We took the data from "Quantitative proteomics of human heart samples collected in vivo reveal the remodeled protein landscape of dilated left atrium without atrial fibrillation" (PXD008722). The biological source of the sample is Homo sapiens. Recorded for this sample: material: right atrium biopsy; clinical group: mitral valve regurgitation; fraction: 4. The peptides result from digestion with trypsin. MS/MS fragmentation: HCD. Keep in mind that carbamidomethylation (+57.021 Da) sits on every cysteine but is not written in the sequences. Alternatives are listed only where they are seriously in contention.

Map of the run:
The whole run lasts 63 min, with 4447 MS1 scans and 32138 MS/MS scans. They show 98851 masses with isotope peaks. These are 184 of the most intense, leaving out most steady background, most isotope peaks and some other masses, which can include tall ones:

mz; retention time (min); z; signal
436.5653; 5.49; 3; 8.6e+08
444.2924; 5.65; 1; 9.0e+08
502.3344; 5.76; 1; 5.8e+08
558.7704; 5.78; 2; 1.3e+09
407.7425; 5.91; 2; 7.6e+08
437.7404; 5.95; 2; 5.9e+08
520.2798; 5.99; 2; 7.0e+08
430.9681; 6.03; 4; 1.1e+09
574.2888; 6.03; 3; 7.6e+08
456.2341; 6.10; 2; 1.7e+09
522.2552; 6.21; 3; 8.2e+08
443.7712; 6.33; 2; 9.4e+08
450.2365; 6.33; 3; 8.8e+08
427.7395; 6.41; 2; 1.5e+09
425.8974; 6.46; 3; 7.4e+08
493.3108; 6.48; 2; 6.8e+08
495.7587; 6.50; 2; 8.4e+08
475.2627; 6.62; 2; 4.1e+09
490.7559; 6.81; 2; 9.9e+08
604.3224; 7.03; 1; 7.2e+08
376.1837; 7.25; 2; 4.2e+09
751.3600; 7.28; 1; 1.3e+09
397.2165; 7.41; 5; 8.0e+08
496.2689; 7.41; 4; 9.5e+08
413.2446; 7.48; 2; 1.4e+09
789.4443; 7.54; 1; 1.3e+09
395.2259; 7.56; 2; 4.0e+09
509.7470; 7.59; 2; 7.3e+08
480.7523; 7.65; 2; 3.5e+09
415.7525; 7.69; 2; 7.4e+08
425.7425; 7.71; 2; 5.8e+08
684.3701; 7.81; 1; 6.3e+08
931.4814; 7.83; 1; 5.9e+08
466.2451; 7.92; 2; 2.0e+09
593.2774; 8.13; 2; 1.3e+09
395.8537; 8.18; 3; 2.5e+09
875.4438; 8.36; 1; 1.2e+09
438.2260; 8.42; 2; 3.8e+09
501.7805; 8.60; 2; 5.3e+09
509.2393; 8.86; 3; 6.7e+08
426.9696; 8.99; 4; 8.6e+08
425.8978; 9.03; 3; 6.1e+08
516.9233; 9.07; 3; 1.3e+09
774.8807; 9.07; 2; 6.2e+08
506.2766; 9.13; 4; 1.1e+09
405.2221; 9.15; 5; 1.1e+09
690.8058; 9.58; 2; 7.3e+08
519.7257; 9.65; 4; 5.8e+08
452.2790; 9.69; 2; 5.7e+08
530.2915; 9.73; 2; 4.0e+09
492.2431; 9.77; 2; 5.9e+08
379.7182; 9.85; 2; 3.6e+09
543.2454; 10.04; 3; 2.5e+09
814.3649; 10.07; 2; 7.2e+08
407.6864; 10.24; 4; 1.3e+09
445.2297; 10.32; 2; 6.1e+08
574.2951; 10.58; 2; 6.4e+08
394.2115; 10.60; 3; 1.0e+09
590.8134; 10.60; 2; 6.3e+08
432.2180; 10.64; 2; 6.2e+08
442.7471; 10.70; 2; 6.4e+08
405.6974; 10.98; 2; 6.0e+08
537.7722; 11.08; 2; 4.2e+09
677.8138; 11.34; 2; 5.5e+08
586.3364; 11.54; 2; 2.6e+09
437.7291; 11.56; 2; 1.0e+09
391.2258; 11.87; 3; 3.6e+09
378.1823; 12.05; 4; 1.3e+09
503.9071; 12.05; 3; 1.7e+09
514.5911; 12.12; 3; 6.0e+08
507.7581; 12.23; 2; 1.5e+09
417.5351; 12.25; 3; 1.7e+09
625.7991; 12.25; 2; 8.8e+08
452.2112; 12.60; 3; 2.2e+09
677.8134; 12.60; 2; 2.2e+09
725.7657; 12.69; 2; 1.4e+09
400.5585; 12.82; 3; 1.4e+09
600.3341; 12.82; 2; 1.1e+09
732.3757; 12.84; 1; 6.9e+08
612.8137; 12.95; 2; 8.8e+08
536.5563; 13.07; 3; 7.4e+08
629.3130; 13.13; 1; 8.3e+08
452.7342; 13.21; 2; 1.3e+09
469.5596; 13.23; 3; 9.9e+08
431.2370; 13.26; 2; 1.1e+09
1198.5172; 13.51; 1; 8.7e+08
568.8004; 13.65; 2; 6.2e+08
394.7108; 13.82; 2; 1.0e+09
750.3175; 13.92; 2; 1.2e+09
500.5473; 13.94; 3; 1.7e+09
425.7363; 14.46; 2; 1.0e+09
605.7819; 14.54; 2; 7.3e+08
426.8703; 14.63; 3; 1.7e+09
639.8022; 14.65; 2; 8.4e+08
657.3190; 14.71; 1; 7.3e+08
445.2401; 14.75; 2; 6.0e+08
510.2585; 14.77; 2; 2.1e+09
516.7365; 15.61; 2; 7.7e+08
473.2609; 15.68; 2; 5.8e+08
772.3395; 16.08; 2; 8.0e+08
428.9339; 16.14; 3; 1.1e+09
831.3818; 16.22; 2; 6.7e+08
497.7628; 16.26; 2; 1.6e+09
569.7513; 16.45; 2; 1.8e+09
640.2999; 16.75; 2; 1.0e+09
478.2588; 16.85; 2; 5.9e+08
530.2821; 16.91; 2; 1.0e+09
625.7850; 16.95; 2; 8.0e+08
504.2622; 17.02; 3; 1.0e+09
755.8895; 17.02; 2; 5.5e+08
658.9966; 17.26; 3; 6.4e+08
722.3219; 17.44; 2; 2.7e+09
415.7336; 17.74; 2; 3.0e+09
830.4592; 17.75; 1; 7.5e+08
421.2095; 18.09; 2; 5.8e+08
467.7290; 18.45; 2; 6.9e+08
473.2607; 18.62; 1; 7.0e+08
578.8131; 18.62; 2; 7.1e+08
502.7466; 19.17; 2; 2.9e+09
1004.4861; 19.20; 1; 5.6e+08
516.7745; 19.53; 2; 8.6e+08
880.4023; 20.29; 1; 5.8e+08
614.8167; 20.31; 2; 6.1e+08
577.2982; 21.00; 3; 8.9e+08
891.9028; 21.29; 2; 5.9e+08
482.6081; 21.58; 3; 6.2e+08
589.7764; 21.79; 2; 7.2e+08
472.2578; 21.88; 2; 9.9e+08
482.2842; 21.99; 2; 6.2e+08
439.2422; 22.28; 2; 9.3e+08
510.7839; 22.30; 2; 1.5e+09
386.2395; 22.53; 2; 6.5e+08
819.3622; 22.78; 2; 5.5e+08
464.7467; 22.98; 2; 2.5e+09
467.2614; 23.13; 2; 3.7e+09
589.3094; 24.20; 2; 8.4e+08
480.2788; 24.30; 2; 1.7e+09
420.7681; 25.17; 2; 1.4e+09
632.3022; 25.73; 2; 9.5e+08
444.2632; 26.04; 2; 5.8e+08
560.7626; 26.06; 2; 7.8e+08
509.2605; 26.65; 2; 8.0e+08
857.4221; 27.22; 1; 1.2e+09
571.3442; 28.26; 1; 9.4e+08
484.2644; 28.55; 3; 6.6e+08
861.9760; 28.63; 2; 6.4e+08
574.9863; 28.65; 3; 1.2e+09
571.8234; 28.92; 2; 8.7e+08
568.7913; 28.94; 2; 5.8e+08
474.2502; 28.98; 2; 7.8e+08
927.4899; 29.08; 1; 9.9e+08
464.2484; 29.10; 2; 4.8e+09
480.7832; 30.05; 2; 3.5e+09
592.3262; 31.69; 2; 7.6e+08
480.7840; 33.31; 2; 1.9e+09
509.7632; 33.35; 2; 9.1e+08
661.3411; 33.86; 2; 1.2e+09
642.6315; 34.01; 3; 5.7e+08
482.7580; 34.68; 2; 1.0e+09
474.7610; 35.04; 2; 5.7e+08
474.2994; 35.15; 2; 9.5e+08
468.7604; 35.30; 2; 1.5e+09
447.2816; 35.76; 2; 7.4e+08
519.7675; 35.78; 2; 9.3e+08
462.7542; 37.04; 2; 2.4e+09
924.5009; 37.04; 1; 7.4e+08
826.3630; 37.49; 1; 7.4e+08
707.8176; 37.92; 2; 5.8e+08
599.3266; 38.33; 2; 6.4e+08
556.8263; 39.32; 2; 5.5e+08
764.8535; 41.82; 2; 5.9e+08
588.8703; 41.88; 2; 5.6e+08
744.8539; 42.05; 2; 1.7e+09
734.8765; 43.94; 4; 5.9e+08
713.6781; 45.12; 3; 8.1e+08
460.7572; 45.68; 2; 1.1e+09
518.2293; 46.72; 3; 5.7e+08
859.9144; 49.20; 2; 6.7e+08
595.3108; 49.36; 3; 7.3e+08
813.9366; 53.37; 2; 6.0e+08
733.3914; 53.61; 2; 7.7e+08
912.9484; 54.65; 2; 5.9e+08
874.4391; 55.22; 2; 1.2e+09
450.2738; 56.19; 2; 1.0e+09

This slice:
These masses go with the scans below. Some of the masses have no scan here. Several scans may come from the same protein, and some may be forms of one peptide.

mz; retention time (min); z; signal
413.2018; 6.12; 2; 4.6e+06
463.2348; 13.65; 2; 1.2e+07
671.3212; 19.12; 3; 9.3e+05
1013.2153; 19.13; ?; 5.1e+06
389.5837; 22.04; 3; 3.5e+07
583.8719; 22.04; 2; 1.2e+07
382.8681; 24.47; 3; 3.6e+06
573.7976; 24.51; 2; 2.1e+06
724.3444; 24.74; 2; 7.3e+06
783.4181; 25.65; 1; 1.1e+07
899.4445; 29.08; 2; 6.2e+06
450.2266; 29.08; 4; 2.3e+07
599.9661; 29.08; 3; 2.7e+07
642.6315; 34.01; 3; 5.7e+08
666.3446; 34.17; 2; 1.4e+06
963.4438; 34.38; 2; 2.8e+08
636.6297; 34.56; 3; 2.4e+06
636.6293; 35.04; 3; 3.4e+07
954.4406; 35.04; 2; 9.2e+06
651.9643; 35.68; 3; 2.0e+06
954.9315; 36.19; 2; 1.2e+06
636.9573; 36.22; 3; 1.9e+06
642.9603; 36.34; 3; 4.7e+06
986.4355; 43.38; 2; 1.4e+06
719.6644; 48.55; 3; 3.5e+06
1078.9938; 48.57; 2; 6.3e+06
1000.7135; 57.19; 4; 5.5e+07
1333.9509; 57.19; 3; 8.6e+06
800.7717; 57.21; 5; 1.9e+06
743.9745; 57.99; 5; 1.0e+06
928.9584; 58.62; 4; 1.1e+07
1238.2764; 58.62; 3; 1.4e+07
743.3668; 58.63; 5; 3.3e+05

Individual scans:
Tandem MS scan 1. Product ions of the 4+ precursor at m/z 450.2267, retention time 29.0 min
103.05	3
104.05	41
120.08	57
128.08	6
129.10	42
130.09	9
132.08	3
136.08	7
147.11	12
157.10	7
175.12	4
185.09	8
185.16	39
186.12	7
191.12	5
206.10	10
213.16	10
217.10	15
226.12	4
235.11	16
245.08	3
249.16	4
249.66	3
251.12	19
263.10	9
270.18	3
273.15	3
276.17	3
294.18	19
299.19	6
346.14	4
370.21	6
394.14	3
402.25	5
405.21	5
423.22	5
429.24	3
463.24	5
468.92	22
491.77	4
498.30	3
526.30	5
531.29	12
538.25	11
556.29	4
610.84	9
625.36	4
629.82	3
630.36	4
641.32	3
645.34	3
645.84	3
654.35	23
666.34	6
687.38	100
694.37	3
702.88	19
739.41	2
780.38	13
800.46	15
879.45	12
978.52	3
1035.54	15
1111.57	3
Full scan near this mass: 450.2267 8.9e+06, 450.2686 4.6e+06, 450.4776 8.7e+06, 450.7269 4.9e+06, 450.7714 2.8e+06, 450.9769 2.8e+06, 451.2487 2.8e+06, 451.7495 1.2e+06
Top candidate: MFDPSGKGVVNKDEFK, 99%
Source protein: Myosin regulatory light chain 2, atrial isoform (MYL7, Q01449)
Annotation:
- 120.08: F immonium
- 129.10: y1-H2O
- 104.05: M immonium
- 654.35: y12^2
- 468.92: y13^3
- 294.18: y2
- 702.88: y13^2
- 251.12: a2
- 235.11: int(FD-CO)
- 1035.54: y9
- 780.38: y6
- 147.11: y1
- 879.45: y7
- 538.25: y4
- 263.10: int(FD)
- 610.84: y11^2
- 130.09: y1-NH3
- 185.09: int(PS)
- 157.10: int(GV)
- 186.12: int(GK)
- 666.34: y5
- 370.21: int(PSGK)
- 405.21: y3-H2O
- 526.30: int(PSGKGV)
- 423.22: y3
- 645.34: y12-H2O^2
- 276.17: y2-H2O
- 978.52: y8
- 394.14: b3
- 273.15: int(SGK)
- 245.08: int(DE)
- 694.37: y13-NH3^2
- 645.84: y12-NH3^2

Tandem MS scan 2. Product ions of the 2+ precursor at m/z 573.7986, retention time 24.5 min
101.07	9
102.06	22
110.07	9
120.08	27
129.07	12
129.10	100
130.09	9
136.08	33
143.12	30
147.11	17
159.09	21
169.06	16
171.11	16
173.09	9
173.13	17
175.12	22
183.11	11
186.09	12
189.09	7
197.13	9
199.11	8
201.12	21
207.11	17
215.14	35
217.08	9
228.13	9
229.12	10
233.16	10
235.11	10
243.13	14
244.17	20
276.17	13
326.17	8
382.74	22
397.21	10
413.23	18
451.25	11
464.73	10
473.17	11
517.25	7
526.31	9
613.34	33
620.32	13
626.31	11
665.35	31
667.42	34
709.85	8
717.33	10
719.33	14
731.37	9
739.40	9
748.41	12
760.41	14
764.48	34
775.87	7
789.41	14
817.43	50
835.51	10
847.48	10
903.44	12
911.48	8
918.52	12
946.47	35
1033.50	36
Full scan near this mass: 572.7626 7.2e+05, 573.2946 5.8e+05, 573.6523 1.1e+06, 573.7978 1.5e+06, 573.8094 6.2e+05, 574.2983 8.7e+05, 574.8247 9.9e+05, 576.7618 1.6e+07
Top candidate: LSEGFSIHTR, 99%
Source protein: Proteasome subunit beta type-1 (PSMB1, P20618)
Annotation:
- 817.43: y7
- 1033.50: y9
- 946.47: y8
- 613.34: y5
- 120.08: F immonium
- 102.06: E immonium
- 175.12: y1
- 201.12: b2
- 413.23: y3
- 173.13: a2
- 760.41: y6
- 276.17: y2
- 183.11: b2-H2O
- 464.73: y8-H2O^2
- 110.07: H immonium
- 526.31: y4
- 517.25: y9^2

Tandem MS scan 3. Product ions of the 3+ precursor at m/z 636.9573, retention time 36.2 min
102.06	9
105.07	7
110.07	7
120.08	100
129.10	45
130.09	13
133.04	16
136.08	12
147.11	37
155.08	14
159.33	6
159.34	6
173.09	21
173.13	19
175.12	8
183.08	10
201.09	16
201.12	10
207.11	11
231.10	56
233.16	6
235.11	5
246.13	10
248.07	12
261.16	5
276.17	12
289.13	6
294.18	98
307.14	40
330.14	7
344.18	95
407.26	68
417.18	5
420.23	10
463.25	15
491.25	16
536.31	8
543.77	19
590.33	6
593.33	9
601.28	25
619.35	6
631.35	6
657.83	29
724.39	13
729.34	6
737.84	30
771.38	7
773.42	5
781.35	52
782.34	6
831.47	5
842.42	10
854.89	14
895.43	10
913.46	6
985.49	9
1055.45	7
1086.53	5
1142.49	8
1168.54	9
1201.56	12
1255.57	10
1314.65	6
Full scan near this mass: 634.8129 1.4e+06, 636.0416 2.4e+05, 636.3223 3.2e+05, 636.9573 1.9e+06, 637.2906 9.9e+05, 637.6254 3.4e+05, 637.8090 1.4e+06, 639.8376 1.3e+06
Top candidate: EAFSCIDQN(-17.03)RDGIICK, 50%; EAFSCIDQ(-17.03)NRDGIICK, 20%
These differ only in where the modification sits.
Source protein: Myosin regulatory light chain 2, atrial isoform (MYL7, Q01449), if the peptide is right
Annotation under the best match:
- 120.08: F immonium
- 344.18: y6-H2O^2
- 781.35: y13^2
- 129.10: y1-H2O
- 307.14: y2
- 147.11: y1
- 737.84: y12^2
- 657.83: y11^2
- 601.28: y10^2
- 173.09: a2
- 543.77: y9^2
- 201.09: b2
- 133.04: C(cam) immonium
- 854.89: y14^2
- 130.09: y1-NH3
- 1201.56: y10
- 248.07: int(SC)
- 207.11: int(FS-CO)
- 420.23: y3
- 183.08: b2-H2O
- 102.06: a1
- 330.14: b3-H2O
- 590.33: y5
- 289.13: y2-H2O
- 1314.65: y11
- 235.11: int(FS)
- 1086.53: y9
- 417.18: b4-H2O

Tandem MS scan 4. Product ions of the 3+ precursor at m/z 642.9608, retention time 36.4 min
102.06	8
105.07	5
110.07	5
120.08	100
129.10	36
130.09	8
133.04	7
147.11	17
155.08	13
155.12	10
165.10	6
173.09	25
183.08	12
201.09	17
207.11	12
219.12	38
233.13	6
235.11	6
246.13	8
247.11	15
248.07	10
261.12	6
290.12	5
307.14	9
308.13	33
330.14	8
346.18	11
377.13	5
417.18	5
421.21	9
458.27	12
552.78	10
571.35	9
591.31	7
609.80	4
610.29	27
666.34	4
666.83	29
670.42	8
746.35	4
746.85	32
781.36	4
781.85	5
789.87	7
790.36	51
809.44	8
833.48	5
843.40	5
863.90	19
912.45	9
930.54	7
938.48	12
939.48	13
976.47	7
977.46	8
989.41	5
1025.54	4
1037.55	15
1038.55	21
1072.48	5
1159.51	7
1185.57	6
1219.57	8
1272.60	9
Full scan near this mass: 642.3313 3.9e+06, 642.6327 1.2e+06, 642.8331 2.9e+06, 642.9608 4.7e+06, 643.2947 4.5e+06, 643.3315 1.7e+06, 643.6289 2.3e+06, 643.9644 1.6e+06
Top candidate: unknown

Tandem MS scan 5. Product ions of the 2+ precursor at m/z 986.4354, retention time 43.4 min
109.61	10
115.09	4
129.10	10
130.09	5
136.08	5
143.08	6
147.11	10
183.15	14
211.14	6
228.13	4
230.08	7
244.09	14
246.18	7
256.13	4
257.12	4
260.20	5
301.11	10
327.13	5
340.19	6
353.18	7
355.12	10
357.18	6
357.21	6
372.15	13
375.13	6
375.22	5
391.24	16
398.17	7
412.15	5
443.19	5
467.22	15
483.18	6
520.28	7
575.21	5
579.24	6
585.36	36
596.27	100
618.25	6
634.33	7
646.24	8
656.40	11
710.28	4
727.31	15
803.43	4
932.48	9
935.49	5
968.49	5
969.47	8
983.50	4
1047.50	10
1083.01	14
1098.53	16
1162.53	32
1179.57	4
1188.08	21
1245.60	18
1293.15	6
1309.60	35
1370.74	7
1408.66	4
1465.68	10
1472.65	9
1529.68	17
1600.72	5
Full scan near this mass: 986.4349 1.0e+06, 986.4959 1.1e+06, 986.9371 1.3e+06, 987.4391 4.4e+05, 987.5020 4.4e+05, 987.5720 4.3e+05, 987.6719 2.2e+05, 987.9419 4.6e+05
Top candidate: AANDAGYFN(+0.98)DEM(+15.99)APIEVK, 99%
Source protein: 3-ketoacyl-CoA thiolase, mitochondrial (ACAA2, P42765)
Annotation:
- 585.36: y5
- 1309.60: y11
- 1162.53: y10
- 1245.60: y11-CH4SO
- 1529.68: y13
- 1098.53: y10-CH4SO
- 244.09: int(DAG)
- 372.15: b4
- 656.40: y6
- 1465.68: y13-CH4SO
- 147.11: y1
- 355.12: b4-NH3
- 301.11: int(AND)
- 1047.50: y9
- 129.10: y1-H2O
- 1472.65: y12
- 932.48: y8
- 646.24: b7-NH3
- 246.18: y2
- 483.18: b6-NH3
- 357.21: y3-H2O
- 143.08: b2
- 340.19: int(PIE)
- 136.08: Y immonium
- 375.22: y3
- 1600.72: y14
- 443.19: b5
- 130.09: y1-NH3
- 115.09: a2
- 803.43: y7
- 1408.66: y12-CH4SO
- 983.50: y9-CH4SO
- 257.12: b3

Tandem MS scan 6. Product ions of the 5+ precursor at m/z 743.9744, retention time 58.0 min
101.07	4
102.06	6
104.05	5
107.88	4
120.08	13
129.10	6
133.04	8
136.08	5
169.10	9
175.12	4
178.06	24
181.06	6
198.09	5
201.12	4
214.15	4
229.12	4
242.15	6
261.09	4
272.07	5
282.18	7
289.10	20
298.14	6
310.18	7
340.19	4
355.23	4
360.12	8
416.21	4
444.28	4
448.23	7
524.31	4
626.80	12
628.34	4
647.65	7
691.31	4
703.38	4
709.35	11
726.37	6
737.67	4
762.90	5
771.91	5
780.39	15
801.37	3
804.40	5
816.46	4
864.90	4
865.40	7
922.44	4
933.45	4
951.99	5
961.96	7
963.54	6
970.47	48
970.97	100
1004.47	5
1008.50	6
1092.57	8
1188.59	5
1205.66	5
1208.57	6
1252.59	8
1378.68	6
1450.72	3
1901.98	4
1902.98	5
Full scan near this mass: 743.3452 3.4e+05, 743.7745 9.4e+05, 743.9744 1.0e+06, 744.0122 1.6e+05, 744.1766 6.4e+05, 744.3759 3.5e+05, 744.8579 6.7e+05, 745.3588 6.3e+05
Top candidate: QLLLTQADKFSPAEVEQMFALTPM(+15.99)DLAGNIDYK via the M+2 peak, 85%
Source protein: Myosin regulatory light chain 2, atrial isoform (MYL7, Q01449)
Annotation:
- 780.39: y7
- 120.08: F immonium
- 626.80: y11^2
- 709.35: y6
- 1252.59: y11
- 360.12: int(PM(+15.99)D)
- 310.18: y2
- 1008.50: y9
- 298.14: int(PAE)
- 242.15: b2
- 129.10: y1-H2O
- 102.06: E immonium
- 1188.59: y11-CH4SO
- 136.08: Y immonium
- 771.91: b14^2
- 762.90: b14-H2O^2
- 104.05: M immonium
- 355.23: b3
- 214.15: a2
- 101.07: a1

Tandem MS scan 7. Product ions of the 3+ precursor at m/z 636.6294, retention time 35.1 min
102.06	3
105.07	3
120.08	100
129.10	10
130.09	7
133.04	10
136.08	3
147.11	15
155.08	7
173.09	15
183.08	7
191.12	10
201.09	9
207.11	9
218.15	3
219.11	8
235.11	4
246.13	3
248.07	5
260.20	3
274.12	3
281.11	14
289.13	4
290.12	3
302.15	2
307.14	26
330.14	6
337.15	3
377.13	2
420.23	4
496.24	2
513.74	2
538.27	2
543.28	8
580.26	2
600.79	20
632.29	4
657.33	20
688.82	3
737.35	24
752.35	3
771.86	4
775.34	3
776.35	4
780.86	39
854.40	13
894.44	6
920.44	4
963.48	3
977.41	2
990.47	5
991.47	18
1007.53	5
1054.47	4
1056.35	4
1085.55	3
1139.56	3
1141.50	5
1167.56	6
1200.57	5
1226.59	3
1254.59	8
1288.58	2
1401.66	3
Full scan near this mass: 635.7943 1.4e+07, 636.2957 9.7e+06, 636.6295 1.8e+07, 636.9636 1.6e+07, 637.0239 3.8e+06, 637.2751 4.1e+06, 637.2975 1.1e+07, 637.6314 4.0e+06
Top candidate: EAFSCIDQNRD(-18.01)GIICK, 80%
Source protein: Myosin regulatory light chain 2, atrial isoform (MYL7, Q01449), if the peptide is right
Annotation:
- 120.08: F immonium
- 780.86: y13^2
- 307.14: y2
- 737.35: y12^2
- 600.79: y10^2
- 657.33: y11^2
- 173.09: a2
- 147.11: y1
- 854.40: y14^2
- 129.10: y1-H2O
- 133.04: C(cam) immonium
- 191.12: int(AF-CO)
- 207.11: int(FS-CO)
- 201.09: b2
- 219.11: int(AF)
- 543.28: y9^2
- 130.09: y1-NH3
- 183.08: b2-H2O
- 330.14: b3-H2O
- 1200.57: y10
- 248.07: int(SC)
- 289.13: y2-H2O
- 235.11: int(FS)
- 420.23: y3
- 771.86: y13-H2O^2
- 246.13: int(CI-CO)
- 102.06: a1
- 1085.55: y9
- 274.12: int(CI)
- 290.12: y2-NH3

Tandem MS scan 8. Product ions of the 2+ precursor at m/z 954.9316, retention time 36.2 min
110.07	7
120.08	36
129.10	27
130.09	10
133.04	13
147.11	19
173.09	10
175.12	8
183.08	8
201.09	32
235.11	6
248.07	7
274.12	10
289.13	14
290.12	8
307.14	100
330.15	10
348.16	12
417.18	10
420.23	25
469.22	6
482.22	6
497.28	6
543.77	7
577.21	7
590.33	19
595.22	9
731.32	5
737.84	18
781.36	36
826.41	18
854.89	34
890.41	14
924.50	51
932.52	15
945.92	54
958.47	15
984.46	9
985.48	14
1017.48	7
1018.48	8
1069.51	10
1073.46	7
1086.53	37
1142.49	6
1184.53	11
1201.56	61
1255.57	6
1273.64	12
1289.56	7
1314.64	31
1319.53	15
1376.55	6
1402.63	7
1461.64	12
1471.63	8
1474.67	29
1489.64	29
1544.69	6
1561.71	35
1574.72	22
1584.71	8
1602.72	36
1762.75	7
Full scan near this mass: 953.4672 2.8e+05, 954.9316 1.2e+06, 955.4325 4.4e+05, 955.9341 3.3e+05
Top candidate: EAFSCIDQN(-17.03)RDGIICK, 65%
Source protein: Myosin regulatory light chain 2, atrial isoform (MYL7, Q01449), if the peptide is right
Annotation:
- 307.14: y2
- 1201.56: y10
- 945.92: parent-H2O^2
- 1086.53: y9
- 120.08: F immonium
- 1602.72: b14
- 781.36: y13^2
- 1561.71: y13
- 854.89: y14^2
- 201.09: b2
- 1314.64: y11
- 1474.67: y12
- 1489.64: b13
- 129.10: y1-H2O
- 420.23: y3
- 1574.72: a14
- 147.11: y1
- 590.33: y5
- 737.84: y12^2
- 1319.53: b11
- 958.47: y8
- 289.13: y2-H2O
- 890.41: y15^2
- 133.04: C(cam) immonium
- 348.16: b3
- 1461.64: a13
- 1184.53: y10-NH3
- 173.09: a2
- 417.18: b4-H2O
- 1069.51: y9-NH3
- 274.12: int(CI)
- 330.15: b3-H2O
- 130.09: y1-NH3
- 595.22: b5
- 183.08: b2-H2O
- 1471.63: b13-H2O
- 1584.71: b14-H2O
- 290.12: y2-NH3
- 1762.75: b15
- 577.21: b5-H2O
- 248.07: int(SC)
- 543.77: y9^2
- 1544.69: y13-NH3
- 1376.55: b12
- 235.11: int(FS)

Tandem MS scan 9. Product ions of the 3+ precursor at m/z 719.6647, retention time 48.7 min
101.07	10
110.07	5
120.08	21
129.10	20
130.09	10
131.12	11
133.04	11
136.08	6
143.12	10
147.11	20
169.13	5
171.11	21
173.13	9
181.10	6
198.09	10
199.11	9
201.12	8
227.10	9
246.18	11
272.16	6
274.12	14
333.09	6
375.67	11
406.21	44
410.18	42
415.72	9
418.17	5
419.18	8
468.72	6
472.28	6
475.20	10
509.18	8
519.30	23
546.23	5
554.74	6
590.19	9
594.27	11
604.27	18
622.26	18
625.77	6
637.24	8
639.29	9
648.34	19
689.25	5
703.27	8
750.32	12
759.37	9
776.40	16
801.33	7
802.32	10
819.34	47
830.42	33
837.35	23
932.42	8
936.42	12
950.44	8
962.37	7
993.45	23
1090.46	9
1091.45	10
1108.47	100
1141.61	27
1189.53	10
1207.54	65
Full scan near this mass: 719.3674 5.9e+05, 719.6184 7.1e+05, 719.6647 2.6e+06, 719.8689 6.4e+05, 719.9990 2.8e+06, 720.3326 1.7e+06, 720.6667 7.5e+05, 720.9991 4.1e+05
Top candidate: LCGSGFQSIVN(+0.98)GCQEICVK, 99%
Source protein: 3-ketoacyl-CoA thiolase, mitochondrial (ACAA2, P42765)
Annotation:
- 1108.47: y9
- 1207.54: y10
- 819.34: b8-H2O
- 406.21: y3
- 993.45: y8
- 837.35: b8
- 519.30: y4
- 120.08: F immonium
- 129.10: y1-H2O
- 147.11: y1
- 648.34: y5
- 622.26: b6
- 604.27: y10^2
- 776.40: y6
- 274.12: b2
- 750.32: b7
- 936.42: y7
- 246.18: y2
- 594.27: a6
- 133.04: C(cam) immonium
- 101.07: Q immonium
- 130.09: y1-NH3
- 1189.53: y10-H2O
- 475.20: b5
- 1091.45: y9-NH3
- 173.13: int(SI-CO)
- 759.37: y6-NH3
- 1090.46: y9-H2O
- 932.42: b9-H2O
- 950.44: b9
- 201.12: int(SI)
- 333.09: int(N(+0.98)GC)
- 468.72: y7^2
- 554.74: y9^2
- 418.17: b4
- 546.23: y9-NH3^2

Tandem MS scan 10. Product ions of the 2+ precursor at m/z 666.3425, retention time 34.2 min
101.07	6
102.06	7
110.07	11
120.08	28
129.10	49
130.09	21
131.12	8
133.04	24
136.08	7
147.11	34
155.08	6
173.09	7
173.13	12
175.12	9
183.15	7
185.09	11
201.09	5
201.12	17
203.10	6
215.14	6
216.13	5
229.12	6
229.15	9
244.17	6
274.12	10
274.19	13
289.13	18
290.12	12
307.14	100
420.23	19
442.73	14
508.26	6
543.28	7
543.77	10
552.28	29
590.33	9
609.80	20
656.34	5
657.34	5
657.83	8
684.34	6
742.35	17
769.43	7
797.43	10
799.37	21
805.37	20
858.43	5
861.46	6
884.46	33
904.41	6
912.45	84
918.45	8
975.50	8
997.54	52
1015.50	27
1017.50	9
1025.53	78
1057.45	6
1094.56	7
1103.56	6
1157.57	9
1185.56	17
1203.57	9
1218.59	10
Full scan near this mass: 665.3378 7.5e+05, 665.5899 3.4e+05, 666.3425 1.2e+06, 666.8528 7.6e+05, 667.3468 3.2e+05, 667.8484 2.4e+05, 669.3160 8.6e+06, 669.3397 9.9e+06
Top candidate: IDQNRDGIICK, 99%
Source protein: Myosin regulatory light chain 2, atrial isoform (MYL7, Q01449)
Annotation:
- 307.14: y2
- 912.45: b8
- 1025.53: b9
- 997.54: a9
- 129.10: y1-H2O
- 147.11: y1
- 884.46: a8
- 552.28: y9^2
- 133.04: C(cam) immonium
- 130.09: y1-NH3
- 799.37: b7
- 609.80: y10^2
- 420.23: y3
- 289.13: y2-H2O
- 1185.56: b10
- 742.35: b6
- 201.12: a2
- 290.12: y2-NH3
- 1218.59: y10
- 543.77: y9-NH3^2
- 274.12: int(IC)
- 590.33: y5
- 1157.57: a10
- 975.50: y8
- 657.83: parent-NH3^2
- 543.28: y9-H2O^2
- 101.07: Q immonium
- 1103.56: y9
- 861.46: y7
- 229.12: b2
- 657.34: parent-H2O^2

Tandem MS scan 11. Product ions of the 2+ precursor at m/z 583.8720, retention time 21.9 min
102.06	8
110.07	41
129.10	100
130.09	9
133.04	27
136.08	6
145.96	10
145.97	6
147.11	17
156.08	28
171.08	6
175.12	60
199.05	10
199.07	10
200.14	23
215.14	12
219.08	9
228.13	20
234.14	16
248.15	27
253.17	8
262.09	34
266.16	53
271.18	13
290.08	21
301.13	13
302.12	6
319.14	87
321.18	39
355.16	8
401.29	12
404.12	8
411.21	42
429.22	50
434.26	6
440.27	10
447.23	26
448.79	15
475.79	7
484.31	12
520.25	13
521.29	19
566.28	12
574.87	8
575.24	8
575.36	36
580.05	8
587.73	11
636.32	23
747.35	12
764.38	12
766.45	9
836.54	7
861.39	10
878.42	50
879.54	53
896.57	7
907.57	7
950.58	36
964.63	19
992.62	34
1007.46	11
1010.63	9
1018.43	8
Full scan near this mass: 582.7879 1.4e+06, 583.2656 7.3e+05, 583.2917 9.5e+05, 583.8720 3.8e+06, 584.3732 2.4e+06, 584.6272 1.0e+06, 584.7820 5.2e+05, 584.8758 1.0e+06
Top candidate: AKAPLRELLR, 95%
Source protein: Scaffold protein ILK (ILK, Q13418)
Annotation:
- 175.12: y1
- 879.54: b8
- 575.36: parent-NH3^2
- 950.58: y8-NH3
- 992.62: b9
- 200.14: b2
- 964.63: a9
- 448.79: y7^2
- 271.18: b3
- 401.29: y3
- 484.31: y8^2
- 440.27: b8^2
- 766.45: b7
- 253.17: b3-H2O
- 102.06: E immonium
- 574.87: parent-H2O^2
- 475.79: y8-NH3^2
- 896.57: y7

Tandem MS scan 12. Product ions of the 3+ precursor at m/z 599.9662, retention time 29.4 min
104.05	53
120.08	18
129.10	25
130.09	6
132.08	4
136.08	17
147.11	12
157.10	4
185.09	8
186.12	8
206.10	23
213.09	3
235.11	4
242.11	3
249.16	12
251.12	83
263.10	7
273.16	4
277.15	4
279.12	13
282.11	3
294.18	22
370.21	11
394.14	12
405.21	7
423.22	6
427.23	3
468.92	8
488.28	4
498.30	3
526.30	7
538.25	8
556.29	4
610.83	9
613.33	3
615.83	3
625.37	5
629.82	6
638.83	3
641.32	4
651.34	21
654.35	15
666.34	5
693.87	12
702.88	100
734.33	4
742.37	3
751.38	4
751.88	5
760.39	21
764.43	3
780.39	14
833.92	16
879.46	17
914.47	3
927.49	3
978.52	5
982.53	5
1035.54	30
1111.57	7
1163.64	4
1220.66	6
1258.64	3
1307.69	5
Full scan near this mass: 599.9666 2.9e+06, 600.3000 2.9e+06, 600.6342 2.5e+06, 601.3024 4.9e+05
The same neutral mass as scan 1, at another charge and at about the same time. The peaks in common include scan 1's y6, y7, y8, y9, y11^2, y12^2, y13^2 and y13^3.
Top candidate: MFDPSGKGVVNKDEFK, 99%
Source protein: Myosin regulatory light chain 2, atrial isoform (MYL7, Q01449)
Annotation:
- 702.88: y13^2
- 251.12: a2
- 104.05: M immonium
- 1035.54: y9
- 129.10: y1-H2O
- 294.18: y2
- 760.39: y14^2
- 120.08: F immonium
- 879.46: y7
- 833.92: y15^2
- 654.35: y12^2
- 780.39: y6
- 279.12: b2
- 394.14: b3
- 693.87: y13-H2O^2
- 147.11: y1
- 370.21: int(PSGK)
- 610.83: y11^2
- 468.92: y13^3
- 185.09: int(PS)
- 186.12: int(GK)
- 538.25: y4
- 263.10: int(FD)
- 405.21: y3-H2O
- 526.30: int(PSGKGV)
- 423.22: y3
- 1220.66: y11
- 130.09: y1-NH3
- 666.34: y5
- 751.88: y14-NH3^2
- 978.52: y8
- 1307.69: y12
- 277.15: y2-NH3
- 273.16: int(SGK)
- 235.11: int(FD-CO)
- 751.38: y14-H2O^2
- 157.10: int(GV)
- 1163.64: y10
- 213.09: int(DP)
- 242.11: int(PSG)
- 427.23: int(PSGKG)

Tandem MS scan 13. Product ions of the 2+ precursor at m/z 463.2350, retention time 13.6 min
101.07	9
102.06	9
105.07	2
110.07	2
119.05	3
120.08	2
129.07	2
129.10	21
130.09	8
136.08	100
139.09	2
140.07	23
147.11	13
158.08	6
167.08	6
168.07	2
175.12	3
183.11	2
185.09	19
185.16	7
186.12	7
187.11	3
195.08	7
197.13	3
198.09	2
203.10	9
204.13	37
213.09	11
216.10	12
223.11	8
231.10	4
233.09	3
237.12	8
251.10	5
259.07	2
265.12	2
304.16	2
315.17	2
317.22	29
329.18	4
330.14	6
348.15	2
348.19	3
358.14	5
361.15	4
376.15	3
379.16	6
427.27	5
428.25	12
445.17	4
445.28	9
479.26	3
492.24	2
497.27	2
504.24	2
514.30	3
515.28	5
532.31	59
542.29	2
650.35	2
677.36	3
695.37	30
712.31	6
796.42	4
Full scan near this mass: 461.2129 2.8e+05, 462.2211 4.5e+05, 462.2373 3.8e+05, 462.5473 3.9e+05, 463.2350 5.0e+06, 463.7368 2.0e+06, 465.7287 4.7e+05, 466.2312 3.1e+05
Top candidate: ETYSQLGK, 99%
Source protein: Myosin regulatory light chain 2, atrial isoform (MYL7, Q01449)
Annotation:
- 136.08: Y immonium
- 532.31: y5
- 204.13: y2
- 695.37: y6
- 317.22: y3
- 129.10: y1-H2O
- 147.11: y1
- 216.10: int(SQ)
- 428.25: y4-NH3
- 213.09: b2-H2O
- 102.06: a1
- 101.07: Q immonium
- 445.28: y4
- 203.10: a2
- 223.11: int(YS-CO)
- 237.12: int(TY-CO)
- 130.09: y1-NH3
- 186.12: y2-H2O
- 379.16: int(YSQ)
- 515.28: y5-NH3
- 251.10: int(YS)
- 427.27: y4-H2O
- 231.10: b2
- 361.15: int(YSQ-H2O)
- 796.42: y7
- 329.18: int(SQL)
- 376.15: b3-H2O
- 348.19: y6^2
- 514.30: y5-H2O
- 187.11: y2-NH3
- 677.36: y6-H2O
- 233.09: int(YS-H2O)
- 265.12: int(TY)
- 198.09: int(SQ-H2O)
- 492.24: int(YSQL)

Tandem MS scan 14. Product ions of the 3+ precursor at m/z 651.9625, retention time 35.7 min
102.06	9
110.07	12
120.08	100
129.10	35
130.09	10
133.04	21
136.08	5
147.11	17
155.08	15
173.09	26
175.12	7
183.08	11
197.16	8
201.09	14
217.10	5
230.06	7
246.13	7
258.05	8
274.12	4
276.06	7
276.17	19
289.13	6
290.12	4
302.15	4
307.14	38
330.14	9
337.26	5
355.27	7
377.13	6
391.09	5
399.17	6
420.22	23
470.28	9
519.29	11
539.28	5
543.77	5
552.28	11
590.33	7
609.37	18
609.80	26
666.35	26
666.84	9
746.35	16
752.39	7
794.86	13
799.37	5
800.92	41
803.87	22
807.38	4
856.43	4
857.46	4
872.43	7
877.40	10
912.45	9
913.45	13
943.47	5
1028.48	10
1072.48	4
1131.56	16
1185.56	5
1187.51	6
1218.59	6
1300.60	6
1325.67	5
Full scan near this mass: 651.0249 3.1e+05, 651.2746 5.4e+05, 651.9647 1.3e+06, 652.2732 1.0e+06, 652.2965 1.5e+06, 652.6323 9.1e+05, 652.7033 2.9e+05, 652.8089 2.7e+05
Compared with scan 10, the neutral mass is about 622.20 Da heavier. The peaks in common include that scan's y1, y2, y3, y5, y9^2, y10 and y10^2.
Top candidate: EAFS(+27.99)CIDQNRDGIICK, 90%
Source protein: Myosin regulatory light chain 2, atrial isoform (MYL7, Q01449)
Annotation:
- 120.08: F immonium
- 307.14: y2
- 129.10: y1-H2O
- 173.09: a2
- 609.80: y10^2
- 420.22: y3
- 803.87: y13^2
- 133.04: C(cam) immonium
- 147.11: y1
- 746.35: y12^2
- 201.09: b2
- 794.86: y13-H2O^2
- 183.08: b2-H2O
- 552.28: y9^2
- 130.09: y1-NH3
- 877.40: y14^2
- 102.06: a1
- 330.14: b3-H2O
- 258.05: int(S(+27.99)C-H2O)
- 276.06: int(S(+27.99)C)
- 590.33: y5
- 246.13: int(CI-CO)
- 1218.59: y10
- 289.13: y2-H2O
- 543.77: y9-NH3^2
- 290.12: y2-NH3
- 274.12: int(CI)

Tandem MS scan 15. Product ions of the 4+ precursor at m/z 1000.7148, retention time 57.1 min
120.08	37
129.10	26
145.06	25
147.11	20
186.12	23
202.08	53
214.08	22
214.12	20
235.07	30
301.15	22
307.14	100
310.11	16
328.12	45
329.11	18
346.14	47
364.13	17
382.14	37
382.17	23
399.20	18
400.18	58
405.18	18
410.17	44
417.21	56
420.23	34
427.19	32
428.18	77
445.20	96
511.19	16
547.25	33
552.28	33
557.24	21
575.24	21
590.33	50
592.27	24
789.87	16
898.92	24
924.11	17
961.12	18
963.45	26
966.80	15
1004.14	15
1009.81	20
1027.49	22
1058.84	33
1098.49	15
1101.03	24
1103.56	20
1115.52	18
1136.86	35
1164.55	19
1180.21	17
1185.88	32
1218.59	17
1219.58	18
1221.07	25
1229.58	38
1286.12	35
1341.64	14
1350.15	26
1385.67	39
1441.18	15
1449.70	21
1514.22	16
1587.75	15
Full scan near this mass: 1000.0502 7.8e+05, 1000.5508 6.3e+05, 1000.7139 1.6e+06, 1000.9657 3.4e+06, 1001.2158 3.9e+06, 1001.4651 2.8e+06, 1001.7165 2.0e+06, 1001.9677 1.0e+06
Relative to scan 10, the neutral mass is about 2668.16 Da heavier. Shared peaks include scan 10's y1, y2, y3, y5, y9, y9^2 and y10.
Top candidate: GSSNVFSM(+15.99)FEQAQIQEFKEAFSCIDQNRDGIICK, 99%
Source protein: Myosin regulatory light chain 2, atrial isoform (MYL7, Q01449)
Annotation:
- 307.14: y2
- 445.20: b5
- 428.18: b5-NH3
- 417.21: a5
- 202.08: int(SN)
- 590.33: y5
- 346.14: b4
- 328.12: b4-H2O
- 1385.67: y23^2
- 1229.58: y20^2
- 120.08: F immonium
- 382.14: int(FSM(+15.99))
- 1286.12: y21^2
- 1136.86: y28^3
- 420.23: y3
- 552.28: y9^2
- 1058.84: y26^3
- 1185.88: y29^3
- 427.19: b5-H2O
- 235.07: int(SM(+15.99))
- 129.10: y1-H2O
- 1350.15: y22^2
- 963.45: y16^2
- 145.06: b2
- 1221.07: y20-NH3^2
- 1101.03: y18^2
- 592.27: b6
- 898.92: y15^2
- 186.12: int(NV-CO)
- 301.15: int(SNV)
- 1027.49: y17^2
- 214.08: b3-H2O
- 1449.70: y24^2
- 575.24: b6-NH3
- 1103.56: y9
- 147.11: y1
- 214.12: int(NV)
- 1009.81: y25^3
- 1219.58: y10 13C
- 405.18: int(FEQ)
- 329.11: b4-NH3
- 364.13: int(FSM(+15.99)-H2O)
- 924.11: y23^3
- 1218.59: y10
- 789.87: y13^2
- 511.19: int(SM(+15.99)FE)
- 1514.22: y25^2
- 966.80: y24^3
- 1441.18: y24-NH3^2
- 1587.75: y26^2
- 1341.64: y22-NH3^2

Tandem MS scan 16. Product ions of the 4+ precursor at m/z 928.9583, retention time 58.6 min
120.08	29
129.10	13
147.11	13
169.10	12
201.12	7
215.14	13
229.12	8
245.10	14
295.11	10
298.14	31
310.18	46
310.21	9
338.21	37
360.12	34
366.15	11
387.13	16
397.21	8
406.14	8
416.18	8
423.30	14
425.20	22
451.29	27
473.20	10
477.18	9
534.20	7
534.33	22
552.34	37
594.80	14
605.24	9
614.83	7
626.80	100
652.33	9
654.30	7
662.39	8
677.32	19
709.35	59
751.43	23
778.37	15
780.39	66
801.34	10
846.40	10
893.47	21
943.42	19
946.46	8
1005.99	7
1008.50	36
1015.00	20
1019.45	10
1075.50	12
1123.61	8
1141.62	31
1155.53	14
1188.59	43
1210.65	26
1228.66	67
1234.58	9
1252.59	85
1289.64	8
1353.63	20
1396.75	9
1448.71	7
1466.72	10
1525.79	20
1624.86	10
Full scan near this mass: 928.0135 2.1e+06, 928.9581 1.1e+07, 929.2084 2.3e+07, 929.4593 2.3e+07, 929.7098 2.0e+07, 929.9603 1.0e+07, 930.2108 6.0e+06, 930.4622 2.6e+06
Top candidate: (-17.03)-QLLLTQADKFSPAEVEQM(+15.99)FALTPM(+15.99)DLAGNIDYK, 99%
Source protein: Myosin regulatory light chain 2, atrial isoform (MYL7, Q01449)
Annotation:
- 626.80: y11^2
- 1252.59: y11
- 1228.66: b11
- 780.39: y7
- 709.35: y6
- 310.18: y2
- 1188.59: y11-CH4SO
- 338.21: b3
- 552.34: b5
- 1008.50: y9
- 360.12: int(PM(+15.99)D)
- 298.14: int(PAE)
- 1141.62: b10
- 120.08: F immonium
- 451.29: b4
- 1210.65: b11-H2O
- 751.43: b7
- 425.20: y3
- 534.33: b5-H2O
- 893.47: y8
- 1015.00: b18^2
- 1525.79: b14
- 1353.63: y12
- 677.32: y12^2
- 423.30: a4
- 245.10: int(PM(+15.99))
- 594.80: y11-CH4SO^2
- 1155.53: y10
- 147.11: y1
- 129.10: y1-H2O
- 215.14: int(LT)
- 169.10: int(PA)
- 366.15: int(M(+15.99)FA)
- 473.20: int(PM(+15.99)DL)
- 1624.86: b15
- 1466.72: y13
- 295.11: int(M(+15.99)F)
- 310.21: a3
- 652.33: y5
- 1234.58: y11-H2O
- 1396.75: b13
- 662.39: b6-H2O
- 1123.61: b10-H2O
- 397.21: int(PAEV)
- 416.18: int(TQAD)
- 1289.64: y12-CH4SO
- 229.12: int(EV)
- 614.83: b11^2
- 1448.71: y13-H2O
- 654.30: int(PAEVEQ)
- 201.12: int(EV-CO)
- 1005.99: b18-H2O^2

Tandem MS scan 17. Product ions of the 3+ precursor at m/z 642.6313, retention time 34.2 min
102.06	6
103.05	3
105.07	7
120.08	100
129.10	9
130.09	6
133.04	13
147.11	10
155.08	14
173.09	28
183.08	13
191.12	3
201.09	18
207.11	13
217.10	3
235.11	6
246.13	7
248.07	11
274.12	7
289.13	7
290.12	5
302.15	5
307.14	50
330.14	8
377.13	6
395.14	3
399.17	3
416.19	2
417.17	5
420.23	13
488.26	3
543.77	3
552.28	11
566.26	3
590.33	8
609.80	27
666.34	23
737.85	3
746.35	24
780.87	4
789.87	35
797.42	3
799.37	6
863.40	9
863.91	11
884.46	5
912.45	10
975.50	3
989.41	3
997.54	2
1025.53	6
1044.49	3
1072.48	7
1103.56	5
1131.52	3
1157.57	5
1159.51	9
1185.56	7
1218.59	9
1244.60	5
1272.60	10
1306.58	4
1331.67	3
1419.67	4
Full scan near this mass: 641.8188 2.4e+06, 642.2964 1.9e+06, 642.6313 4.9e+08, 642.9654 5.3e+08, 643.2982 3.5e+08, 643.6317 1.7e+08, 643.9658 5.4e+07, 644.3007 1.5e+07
Compared with scan 14, the neutral mass is about 27.99 Da lighter. Shared peaks include scan 14's y1, y2, y3, y5, y9^2, y10, y10^2 and y12^2. Moved by the same mass, divided by the ion's charge: scan 14's y13^2 to 789.87, y14^2 to 863.40.
Top candidate: EAFSCIDQNRDGIICK, 99%
Source protein: Myosin regulatory light chain 2, atrial isoform (MYL7, Q01449)
Annotation:
- 120.08: F immonium
- 307.14: y2
- 789.87: y13^2
- 173.09: a2
- 609.80: y10^2
- 746.35: y12^2
- 666.34: y11^2
- 201.09: b2
- 183.08: b2-H2O
- 133.04: C(cam) immonium
- 207.11: int(FS-CO)
- 420.23: y3
- 248.07: int(SC)
- 552.28: y9^2
- 863.91: y14^2 13C
- 147.11: y1
- 863.40: y14^2
- 129.10: y1-H2O
- 1218.59: y10
- 330.14: b3-H2O
- 590.33: y5
- 274.12: int(CI)
- 289.13: y2-H2O
- 246.13: int(CI-CO)
- 102.06: a1
- 235.11: int(FS)
- 377.13: int(FSC-H2O)
- 130.09: y1-NH3
- 417.17: b4-H2O
- 290.12: y2-NH3
- 1103.56: y9
- 780.87: y13-H2O^2
- 975.50: y8
- 543.77: y9-NH3^2
- 1331.67: y11
- 737.85: y12-NH3^2
- 488.26: y8^2
- 395.14: int(FSC)
- 217.10: int(FS-H2O)

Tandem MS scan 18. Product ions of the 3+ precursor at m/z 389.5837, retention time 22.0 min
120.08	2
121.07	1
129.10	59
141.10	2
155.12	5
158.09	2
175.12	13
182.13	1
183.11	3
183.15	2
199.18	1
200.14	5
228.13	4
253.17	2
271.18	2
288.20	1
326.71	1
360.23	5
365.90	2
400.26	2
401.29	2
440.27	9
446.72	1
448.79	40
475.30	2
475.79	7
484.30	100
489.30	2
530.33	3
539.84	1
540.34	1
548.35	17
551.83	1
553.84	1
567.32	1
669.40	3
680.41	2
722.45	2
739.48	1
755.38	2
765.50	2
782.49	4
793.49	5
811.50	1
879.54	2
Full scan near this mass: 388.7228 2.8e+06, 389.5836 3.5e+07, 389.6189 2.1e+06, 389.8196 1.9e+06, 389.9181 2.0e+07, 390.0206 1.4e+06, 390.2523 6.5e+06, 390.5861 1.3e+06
Same neutral mass as scan 11, at another charge and at about the same time. The peaks in common include scan 11's b2, b3, b8, b8^2, y1, y3, y7^2 and y8^2.
Top candidate: AKAPLRELLR, 99%
Source protein: Scaffold protein ILK (ILK, Q13418)
Annotation:
- 484.30: y8^2
- 448.79: y7^2
- 548.35: y9^2
- 175.12: y1
- 440.27: b8^2
- 475.79: y8-NH3^2
- 200.14: b2
- 782.49: y6-NH3
- 669.40: y5-NH3
- 530.33: y4
- 183.11: b2-NH3
- 365.90: y9^3
- 271.18: b3
- 879.54: b8
- 401.29: y3
- 475.30: y8-H2O^2
- 722.45: int(PLRELL)
- 253.17: b3-H2O
- 158.09: y1-NH3
- 400.26: y6^2
- 540.34: y9-NH3^2 13C
- 288.20: y2
- 539.84: y9-NH3^2
- 182.13: b2-H2O

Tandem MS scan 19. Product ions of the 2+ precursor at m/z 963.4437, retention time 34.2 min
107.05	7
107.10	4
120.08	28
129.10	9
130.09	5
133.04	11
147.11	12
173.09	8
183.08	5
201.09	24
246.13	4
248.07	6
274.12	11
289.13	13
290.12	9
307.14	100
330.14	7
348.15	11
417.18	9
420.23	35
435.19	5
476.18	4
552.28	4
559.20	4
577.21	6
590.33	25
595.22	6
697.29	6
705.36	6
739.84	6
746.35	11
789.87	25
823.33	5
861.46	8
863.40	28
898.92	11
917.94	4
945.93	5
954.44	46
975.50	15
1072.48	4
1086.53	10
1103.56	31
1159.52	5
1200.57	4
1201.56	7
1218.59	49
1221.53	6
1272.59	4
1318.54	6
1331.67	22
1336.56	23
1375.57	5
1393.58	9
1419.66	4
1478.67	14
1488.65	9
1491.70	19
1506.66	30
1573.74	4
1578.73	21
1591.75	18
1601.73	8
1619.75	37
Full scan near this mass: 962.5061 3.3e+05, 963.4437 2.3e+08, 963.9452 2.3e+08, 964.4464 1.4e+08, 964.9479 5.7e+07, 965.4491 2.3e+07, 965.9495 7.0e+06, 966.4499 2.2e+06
Same neutral mass as scan 17, in a different charge state and at about the same time. Recurring here: that scan's y8, y9, y9^2, y10, y11, y12^2, y13^2 and y14^2.
Top candidate: EAFSCIDQNRDGIICK, 99%
Source protein: Myosin regulatory light chain 2, atrial isoform (MYL7, Q01449)
Annotation:
- 307.14: y2
- 1218.59: y10
- 954.44: parent-H2O^2
- 1619.75: b14
- 420.23: y3
- 1103.56: y9
- 1506.66: b13
- 120.08: F immonium
- 863.40: y14^2
- 590.33: y5
- 789.87: y13^2
- 201.09: b2
- 1336.56: b11
- 1331.67: y11
- 1578.73: y13
- 1491.70: y12
- 1591.75: a14
- 975.50: y8
- 1478.67: a13
- 289.13: y2-H2O
- 147.11: y1
- 274.12: int(CI)
- 746.35: y12^2
- 348.15: b3
- 898.92: y15^2
- 133.04: C(cam) immonium
- 1086.53: y9-NH3
- 129.10: y1-H2O
- 1488.65: b13-H2O
- 290.12: y2-NH3
- 417.18: b4-H2O
- 1393.58: b12
- 1601.73: b14-H2O
- 173.09: a2
- 861.46: y7
- 330.14: b3-H2O
- 1201.56: y10-NH3
- 697.29: b12^2
- 248.07: int(SC)
- 595.22: b5
- 1221.53: b10
- 577.21: b5-H2O
- 1318.54: b11-H2O
- 705.36: y6
- 823.33: b7
- 183.08: b2-H2O
- 130.09: y1-NH3
- 435.19: b4
- 1375.57: b12-H2O
- 476.18: int(SCID)
- 552.28: y9^2
- 246.13: int(CI-CO)
- 1200.57: y10-H2O

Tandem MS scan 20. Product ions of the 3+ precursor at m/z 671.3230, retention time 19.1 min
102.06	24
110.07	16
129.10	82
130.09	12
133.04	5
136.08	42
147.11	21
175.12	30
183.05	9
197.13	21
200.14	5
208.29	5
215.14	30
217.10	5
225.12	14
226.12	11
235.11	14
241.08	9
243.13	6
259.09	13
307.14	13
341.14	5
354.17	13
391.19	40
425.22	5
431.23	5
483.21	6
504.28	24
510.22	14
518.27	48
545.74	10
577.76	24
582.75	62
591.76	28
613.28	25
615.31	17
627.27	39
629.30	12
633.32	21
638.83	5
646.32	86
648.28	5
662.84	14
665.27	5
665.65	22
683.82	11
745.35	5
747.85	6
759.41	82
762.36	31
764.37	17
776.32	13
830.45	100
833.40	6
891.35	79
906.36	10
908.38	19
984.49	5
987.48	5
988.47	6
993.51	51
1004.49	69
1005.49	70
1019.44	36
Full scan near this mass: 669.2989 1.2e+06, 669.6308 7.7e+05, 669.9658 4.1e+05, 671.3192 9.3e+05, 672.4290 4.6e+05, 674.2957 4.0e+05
Top candidate: unassigned

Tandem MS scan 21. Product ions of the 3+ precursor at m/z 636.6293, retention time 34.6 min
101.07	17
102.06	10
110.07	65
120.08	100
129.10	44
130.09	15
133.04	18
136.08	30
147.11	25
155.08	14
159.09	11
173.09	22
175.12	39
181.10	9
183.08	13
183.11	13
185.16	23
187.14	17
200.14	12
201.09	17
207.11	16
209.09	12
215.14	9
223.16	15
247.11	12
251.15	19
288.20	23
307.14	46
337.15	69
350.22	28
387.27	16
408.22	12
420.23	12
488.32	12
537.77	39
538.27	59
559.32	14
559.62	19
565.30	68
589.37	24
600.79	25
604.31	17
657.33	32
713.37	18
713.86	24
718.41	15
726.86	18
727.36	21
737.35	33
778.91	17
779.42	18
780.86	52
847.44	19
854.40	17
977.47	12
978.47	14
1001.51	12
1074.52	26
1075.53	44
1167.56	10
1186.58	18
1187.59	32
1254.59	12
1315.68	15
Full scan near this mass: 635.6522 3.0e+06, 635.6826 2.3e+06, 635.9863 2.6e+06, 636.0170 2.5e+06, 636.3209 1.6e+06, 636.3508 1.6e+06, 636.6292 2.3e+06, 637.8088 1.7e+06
Top candidate: EAFSCID(-18.01)QNRDGIICK, 45%; EAFSCIDQNRD(-18.01)GIICK, 40%
These differ only in where the modification sits.
Source protein: Myosin regulatory light chain 2, atrial isoform (MYL7, Q01449)
Annotation under the best match:
- 120.08: F immonium
- 780.86: y13^2
- 307.14: y2
- 129.10: y1-H2O
- 737.35: y12^2
- 657.33: y11^2
- 600.79: y10^2
- 147.11: y1
- 173.09: a2
- 133.04: C(cam) immonium
- 201.09: b2
- 101.07: Q immonium
- 854.40: y14^2
- 130.09: y1-NH3
- 183.08: b2-H2O
- 420.23: y3
- 102.06: a1

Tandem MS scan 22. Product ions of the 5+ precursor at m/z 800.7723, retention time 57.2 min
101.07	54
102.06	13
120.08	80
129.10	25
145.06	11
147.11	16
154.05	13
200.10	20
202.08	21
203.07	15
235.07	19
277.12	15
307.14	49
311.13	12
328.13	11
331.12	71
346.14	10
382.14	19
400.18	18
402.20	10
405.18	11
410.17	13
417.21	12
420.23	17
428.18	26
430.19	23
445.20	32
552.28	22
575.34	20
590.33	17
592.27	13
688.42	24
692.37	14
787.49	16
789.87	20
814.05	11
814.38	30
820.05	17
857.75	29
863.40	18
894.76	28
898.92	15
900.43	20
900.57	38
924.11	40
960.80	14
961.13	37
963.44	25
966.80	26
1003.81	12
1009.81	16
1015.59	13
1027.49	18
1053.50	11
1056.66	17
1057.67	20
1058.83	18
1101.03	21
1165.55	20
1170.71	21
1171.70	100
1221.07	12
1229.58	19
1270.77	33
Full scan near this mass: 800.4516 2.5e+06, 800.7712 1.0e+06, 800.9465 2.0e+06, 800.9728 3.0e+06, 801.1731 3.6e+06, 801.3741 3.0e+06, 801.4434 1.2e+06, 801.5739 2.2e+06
Same neutral mass as scan 15, at another charge and at about the same time. Shared peaks include that scan's y16^2, y17^2, y18^2, y20^2, y23^3, y24^3, y25^3 and y26^3.
Top candidate: GSSNVFSM(+15.99)FEQAQIQEFKEAFSCIDQNRDGIICK, 99%
Source protein: Myosin regulatory light chain 2, atrial isoform (MYL7, Q01449)
Annotation:
- 120.08: F immonium
- 101.07: Q immonium
- 307.14: y2
- 924.11: y23^3
- 445.20: b5
- 857.75: y21^3
- 428.18: b5-NH3
- 966.80: y24^3
- 963.44: y16^2
- 129.10: y1-H2O
- 552.28: y9^2
- 202.08: int(SN)
- 1101.03: y18^2
- 789.87: y13^2
- 1165.55: y19^2
- 200.10: int(QA)
- 900.43: y22^3
- 235.07: int(SM(+15.99))
- 382.14: int(FSM(+15.99))
- 1229.58: y20^2
- 863.40: y14^2
- 1027.49: y17^2
- 1058.83: y26^3
- 590.33: y5
- 420.23: y3
- 820.05: y20^3
- 147.11: y1
- 1009.81: y25^3
- 277.12: int(FE)
- 898.92: y15^2
- 102.06: E immonium
- 592.27: b6
- 1221.07: y20-NH3^2
- 417.21: a5
- 405.18: int(FEQ)
- 145.06: b2
- 328.13: b4-H2O
- 346.14: b4
Likely interfering peptide: SDQVNGVLVLSLLDK, charge 2, m/z 800.45; its peaks: b2 203.07, b3 331.12, b4 430.19, y5 575.34, y6 688.42, y7 787.49, y8 900.57, y10 1056.66, y11 1170.71

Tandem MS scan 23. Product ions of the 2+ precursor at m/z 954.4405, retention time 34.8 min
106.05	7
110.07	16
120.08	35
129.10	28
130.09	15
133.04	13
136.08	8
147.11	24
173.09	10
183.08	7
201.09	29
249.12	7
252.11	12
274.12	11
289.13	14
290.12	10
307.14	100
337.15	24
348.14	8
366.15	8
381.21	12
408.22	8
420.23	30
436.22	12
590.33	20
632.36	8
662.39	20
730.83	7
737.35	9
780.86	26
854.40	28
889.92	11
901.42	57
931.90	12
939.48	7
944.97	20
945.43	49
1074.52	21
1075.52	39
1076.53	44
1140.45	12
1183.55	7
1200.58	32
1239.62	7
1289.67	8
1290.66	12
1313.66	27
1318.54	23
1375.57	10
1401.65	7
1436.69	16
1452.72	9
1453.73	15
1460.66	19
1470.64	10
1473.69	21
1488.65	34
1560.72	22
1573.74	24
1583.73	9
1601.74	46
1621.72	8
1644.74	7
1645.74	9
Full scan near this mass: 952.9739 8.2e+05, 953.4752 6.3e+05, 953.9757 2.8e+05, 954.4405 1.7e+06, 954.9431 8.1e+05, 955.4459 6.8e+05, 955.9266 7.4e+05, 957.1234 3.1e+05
Against scan 17, the neutral mass is about 18.01 Da lighter. Recurring here: that scan's b2, y1, y2, y3 and y5. Moved by the same mass, divided by the ion's charge: that scan's y10 to 1200.58, y11 to 1313.66, y12^2 to 737.35, y13^2 to 780.86, y14^2 to 854.40.
Top candidate: EAFSCIDQNRD(-18.01)GIICK, 60%; EAFSCID(-18.01)QNRDGIICK, 25%
These differ only in where the modification sits.
Source protein: Myosin regulatory light chain 2, atrial isoform (MYL7, Q01449)
Annotation under the best match:
- 307.14: y2
- 945.43: parent-H2O^2
- 1601.74: b14
- 120.08: F immonium
- 1488.65: b13
- 1200.58: y10
- 420.23: y3
- 201.09: b2
- 854.40: y14^2
- 129.10: y1-H2O
- 1313.66: y11
- 780.86: y13^2
- 147.11: y1
- 1573.74: a14
- 1318.54: b11
- 1560.72: y13
- 1473.69: y12
- 590.33: y5
- 1460.66: a13
- 130.09: y1-NH3
- 289.13: y2-H2O
- 133.04: C(cam) immonium
- 381.21: int(D(-18.01)GII)
- 274.12: int(CI)
- 889.92: y15^2
- 173.09: a2
- 290.12: y2-NH3
- 1470.64: b13-H2O
- 1375.57: b12
- 737.35: y12^2
- 1583.73: b14-H2O
- 939.48: y8-H2O
- 1183.55: y10-NH3
- 183.08: b2-H2O

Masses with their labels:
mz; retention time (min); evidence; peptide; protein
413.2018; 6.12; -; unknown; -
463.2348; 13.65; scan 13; ETYSQLGK; MYL7
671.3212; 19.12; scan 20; unknown; -
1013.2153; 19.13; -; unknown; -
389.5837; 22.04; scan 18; AKAPLRELLR; ILK
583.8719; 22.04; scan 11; AKAPLRELLR; ILK
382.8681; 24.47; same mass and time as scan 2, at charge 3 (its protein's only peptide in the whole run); LSEGFSIHTR; PSMB1 (rests on one peptide)
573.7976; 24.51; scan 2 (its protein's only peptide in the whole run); LSEGFSIHTR; PSMB1 (rests on one peptide)
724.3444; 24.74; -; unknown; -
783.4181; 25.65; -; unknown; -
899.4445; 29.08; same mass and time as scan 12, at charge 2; MFDPSGKGVVNKDEFK; MYL7
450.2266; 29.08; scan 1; MFDPSGKGVVNKDEFK; MYL7
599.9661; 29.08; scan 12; MFDPSGKGVVNKDEFK; MYL7
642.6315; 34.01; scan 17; EAFSCIDQNRDGIICK; MYL7
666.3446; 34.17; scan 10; IDQNRDGIICK; MYL7
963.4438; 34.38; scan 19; EAFSCIDQNRDGIICK; MYL7
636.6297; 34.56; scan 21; EAFSCID(-18.01)QNRDGIICK (site uncertain); MYL7
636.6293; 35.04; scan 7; EAFSCIDQNRD(-18.01)GIICK (uncertain); MYL7, if the peptide is right
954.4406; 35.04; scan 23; EAFSCIDQNRD(-18.01)GIICK (site uncertain); MYL7
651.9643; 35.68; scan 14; EAFS(+27.99)CIDQNRDGIICK; MYL7
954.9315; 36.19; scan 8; EAFSCIDQN(-17.03)RDGIICK (uncertain); MYL7, if the peptide is right
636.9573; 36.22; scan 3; EAFSCIDQN(-17.03)RDGIICK (uncertain); MYL7, if the peptide is right
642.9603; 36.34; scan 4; unknown; -
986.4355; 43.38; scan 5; AANDAGYFN(+0.98)DEM(+15.99)APIEVK; ACAA2
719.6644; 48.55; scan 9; LCGSGFQSIVN(+0.98)GCQEICVK; ACAA2
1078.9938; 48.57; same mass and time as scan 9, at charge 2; LCGSGFQSIVN(+0.98)GCQEICVK; ACAA2
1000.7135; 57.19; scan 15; GSSNVFSM(+15.99)FEQAQIQEFKEAFSCIDQNRDGIICK; MYL7
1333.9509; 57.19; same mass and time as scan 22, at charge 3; GSSNVFSM(+15.99)FEQAQIQEFKEAFSCIDQNRDGIICK; MYL7
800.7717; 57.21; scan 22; GSSNVFSM(+15.99)FEQAQIQEFKEAFSCIDQNRDGIICK; MYL7
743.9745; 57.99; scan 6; QLLLTQADKFSPAEVEQMFALTPM(+15.99)DLAGNIDYK via the M+2 peak; MYL7
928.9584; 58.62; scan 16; (-17.03)-QLLLTQADKFSPAEVEQM(+15.99)FALTPM(+15.99)DLAGNIDYK; MYL7
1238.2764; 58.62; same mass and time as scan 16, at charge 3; (-17.03)-QLLLTQADKFSPAEVEQM(+15.99)FALTPM(+15.99)DLAGNIDYK; MYL7
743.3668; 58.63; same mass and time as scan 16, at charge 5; (-17.03)-QLLLTQADKFSPAEVEQM(+15.99)FALTPM(+15.99)DLAGNIDYK; MYL7

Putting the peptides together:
- Scans 1, 6, 10, 12, 13, 14, 15, 16, 17, 19, 21, 22 and 23: 6 peptides of Myosin regulatory light chain 2, atrial isoform (MYL7, Q01449). These scans cover residues 21-54, 59-66 and 113-161 of its 175 residues. Scans 3, 7 and 8 may belong here too.
- Scans 5 and 9: 2 peptides of 3-ketoacyl-CoA thiolase, mitochondrial (ACAA2, P42765). These scans cover residues 91-109 and 192-209 of its 397 residues.